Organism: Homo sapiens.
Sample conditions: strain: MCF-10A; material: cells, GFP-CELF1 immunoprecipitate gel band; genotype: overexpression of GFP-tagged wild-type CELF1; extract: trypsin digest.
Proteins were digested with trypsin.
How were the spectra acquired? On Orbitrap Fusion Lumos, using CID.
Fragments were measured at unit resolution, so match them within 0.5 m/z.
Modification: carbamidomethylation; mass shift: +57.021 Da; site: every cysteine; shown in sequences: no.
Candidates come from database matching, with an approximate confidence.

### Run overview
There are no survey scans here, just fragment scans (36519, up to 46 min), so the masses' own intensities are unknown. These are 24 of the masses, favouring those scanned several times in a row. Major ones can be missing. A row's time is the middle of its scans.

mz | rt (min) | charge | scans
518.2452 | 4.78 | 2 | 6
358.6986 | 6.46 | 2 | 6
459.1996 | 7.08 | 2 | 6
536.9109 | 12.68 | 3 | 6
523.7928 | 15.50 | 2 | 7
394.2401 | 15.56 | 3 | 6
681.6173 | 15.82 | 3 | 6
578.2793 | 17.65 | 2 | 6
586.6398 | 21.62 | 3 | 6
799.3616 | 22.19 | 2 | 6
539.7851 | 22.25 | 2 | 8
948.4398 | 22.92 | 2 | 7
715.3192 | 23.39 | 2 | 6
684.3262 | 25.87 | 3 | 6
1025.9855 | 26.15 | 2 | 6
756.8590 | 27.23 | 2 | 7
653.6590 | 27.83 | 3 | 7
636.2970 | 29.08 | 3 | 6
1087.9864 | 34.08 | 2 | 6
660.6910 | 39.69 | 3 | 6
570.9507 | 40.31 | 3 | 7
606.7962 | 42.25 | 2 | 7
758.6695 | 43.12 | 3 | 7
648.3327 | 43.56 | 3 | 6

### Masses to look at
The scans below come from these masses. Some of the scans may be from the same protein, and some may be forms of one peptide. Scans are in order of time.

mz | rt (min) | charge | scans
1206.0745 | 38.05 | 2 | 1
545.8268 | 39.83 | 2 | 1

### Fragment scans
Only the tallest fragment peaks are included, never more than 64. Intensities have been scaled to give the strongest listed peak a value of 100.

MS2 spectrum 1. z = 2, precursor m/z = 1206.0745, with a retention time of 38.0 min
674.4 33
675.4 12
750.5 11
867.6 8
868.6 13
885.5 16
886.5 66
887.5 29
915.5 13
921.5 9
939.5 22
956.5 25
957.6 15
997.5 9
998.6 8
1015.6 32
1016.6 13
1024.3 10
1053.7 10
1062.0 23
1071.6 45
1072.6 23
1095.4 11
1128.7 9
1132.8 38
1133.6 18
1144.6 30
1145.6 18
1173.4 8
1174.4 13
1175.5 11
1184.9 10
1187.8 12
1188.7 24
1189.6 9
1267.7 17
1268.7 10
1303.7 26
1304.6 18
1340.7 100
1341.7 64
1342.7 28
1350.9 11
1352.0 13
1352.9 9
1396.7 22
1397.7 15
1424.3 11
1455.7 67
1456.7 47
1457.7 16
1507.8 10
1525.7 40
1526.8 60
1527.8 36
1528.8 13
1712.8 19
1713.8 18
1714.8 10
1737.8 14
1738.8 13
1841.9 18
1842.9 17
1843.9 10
Leading candidate: GNVVTVEWADPVEEPDPEVMAK
Certainty: 90%
What each peak is:
674.4 33 y6
675.4 12 y6 iso1
750.5 11 unassigned
867.6 8 b8-H2O
868.6 13 b8-NH3 or y8-H2O
885.5 16 b8
886.5 66 y8
887.5 29 y8 iso1
915.5 13 unassigned
921.5 9 y16++
939.5 22 b9-NH3
956.5 25 b9
957.6 15 b9 iso1
997.5 9 y9-H2O
998.6 8 unassigned
1015.6 32 y9
1016.6 13 y9 iso1
1024.3 10 unassigned
1053.7 10 unassigned
1062.0 23 unassigned
1071.6 45 b10
1072.6 23 b10 iso1
1095.4 11 unassigned
1128.7 9 unassigned
1132.8 38 unassigned
1133.6 18 unassigned
1144.6 30 y10
1145.6 18 y10 iso1
1173.4 8 unassigned
1174.4 13 unassigned
1175.5 11 unassigned
1184.9 10 unassigned
1187.8 12 unassigned
1188.7 24 unassigned
1189.6 9 unassigned
1267.7 17 b12
1268.7 10 b12 iso1
1303.7 26 unassigned
1304.6 18 unassigned
1340.7 100 y12
1341.7 64 y12 iso1
1342.7 28 unassigned
1350.9 11 unassigned
1352.0 13 unassigned
1352.9 9 unassigned
1396.7 22 b13
1397.7 15 b13 iso1
1424.3 11 unassigned
1455.7 67 y13
1456.7 47 y13 iso1
1457.7 16 unassigned
1507.8 10 b14-H2O
1525.7 40 b14
1526.8 60 y14
1527.8 36 y14 iso1
1528.8 13 unassigned
1712.8 19 y15
1713.8 18 y15 iso1
1714.8 10 unassigned
1737.8 14 b16
1738.8 13 b16 iso1
1841.9 18 y16
1842.9 17 y16 iso1
1843.9 10 unassigned

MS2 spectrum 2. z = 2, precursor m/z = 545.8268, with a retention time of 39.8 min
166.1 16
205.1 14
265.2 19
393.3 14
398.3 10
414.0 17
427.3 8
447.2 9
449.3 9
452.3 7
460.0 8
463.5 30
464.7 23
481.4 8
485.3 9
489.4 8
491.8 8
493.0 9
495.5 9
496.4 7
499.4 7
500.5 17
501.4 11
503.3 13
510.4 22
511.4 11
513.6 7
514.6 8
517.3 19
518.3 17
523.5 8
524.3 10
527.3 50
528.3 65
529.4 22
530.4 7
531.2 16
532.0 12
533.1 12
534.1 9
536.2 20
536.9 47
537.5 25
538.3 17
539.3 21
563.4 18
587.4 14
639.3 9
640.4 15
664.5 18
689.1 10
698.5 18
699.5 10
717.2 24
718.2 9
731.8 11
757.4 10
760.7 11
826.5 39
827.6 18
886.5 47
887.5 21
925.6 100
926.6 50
Leading candidate: ALELTGLKVF
Certainty: 98%
What each peak is:
166.1 16 y1
205.1 14 unassigned
265.2 19 y2
393.3 14 y3
398.3 10 unassigned
414.0 17 unassigned
427.3 8 b4
447.2 9 unassigned
449.3 9 unassigned
452.3 7 unassigned
460.0 8 unassigned
463.5 30 b9++
464.7 23 unassigned
481.4 8 unassigned
485.3 9 unassigned
489.4 8 y4-NH3
491.8 8 unassigned
493.0 9 unassigned
495.5 9 unassigned
496.4 7 unassigned
499.4 7 unassigned
500.5 17 unassigned
501.4 11 unassigned
503.3 13 unassigned
510.4 22 y9++ or b5-H2O
511.4 11 unassigned
513.6 7 unassigned
514.6 8 unassigned
517.3 19 unassigned
518.3 17 unassigned
523.5 8 unassigned
524.3 10 unassigned
527.3 50 unassigned
528.3 65 b5
529.4 22 b5 iso1
530.4 7 unassigned
531.2 16 unassigned
532.0 12 unassigned
533.1 12 unassigned
534.1 9 unassigned
536.2 20 unassigned
536.9 47 precursor-H2O++
537.5 25 unassigned
538.3 17 unassigned
539.3 21 unassigned
563.4 18 y5
587.4 14 unassigned
639.3 9 unassigned
640.4 15 unassigned
664.5 18 y6
689.1 10 unassigned
698.5 18 b7
699.5 10 b7 iso1
717.2 24 unassigned
718.2 9 unassigned
731.8 11 unassigned
757.4 10 unassigned
760.7 11 unassigned
826.5 39 b8
827.6 18 b8 iso1
886.5 47 unassigned
887.5 21 unassigned
925.6 100 b9
926.6 50 b9 iso1

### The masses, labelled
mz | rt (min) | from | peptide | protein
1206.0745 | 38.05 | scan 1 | GNVVTVEWADPVEEPDPEVMAK | HNRNPR
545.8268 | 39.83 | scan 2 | ALELTGLKVF | NCL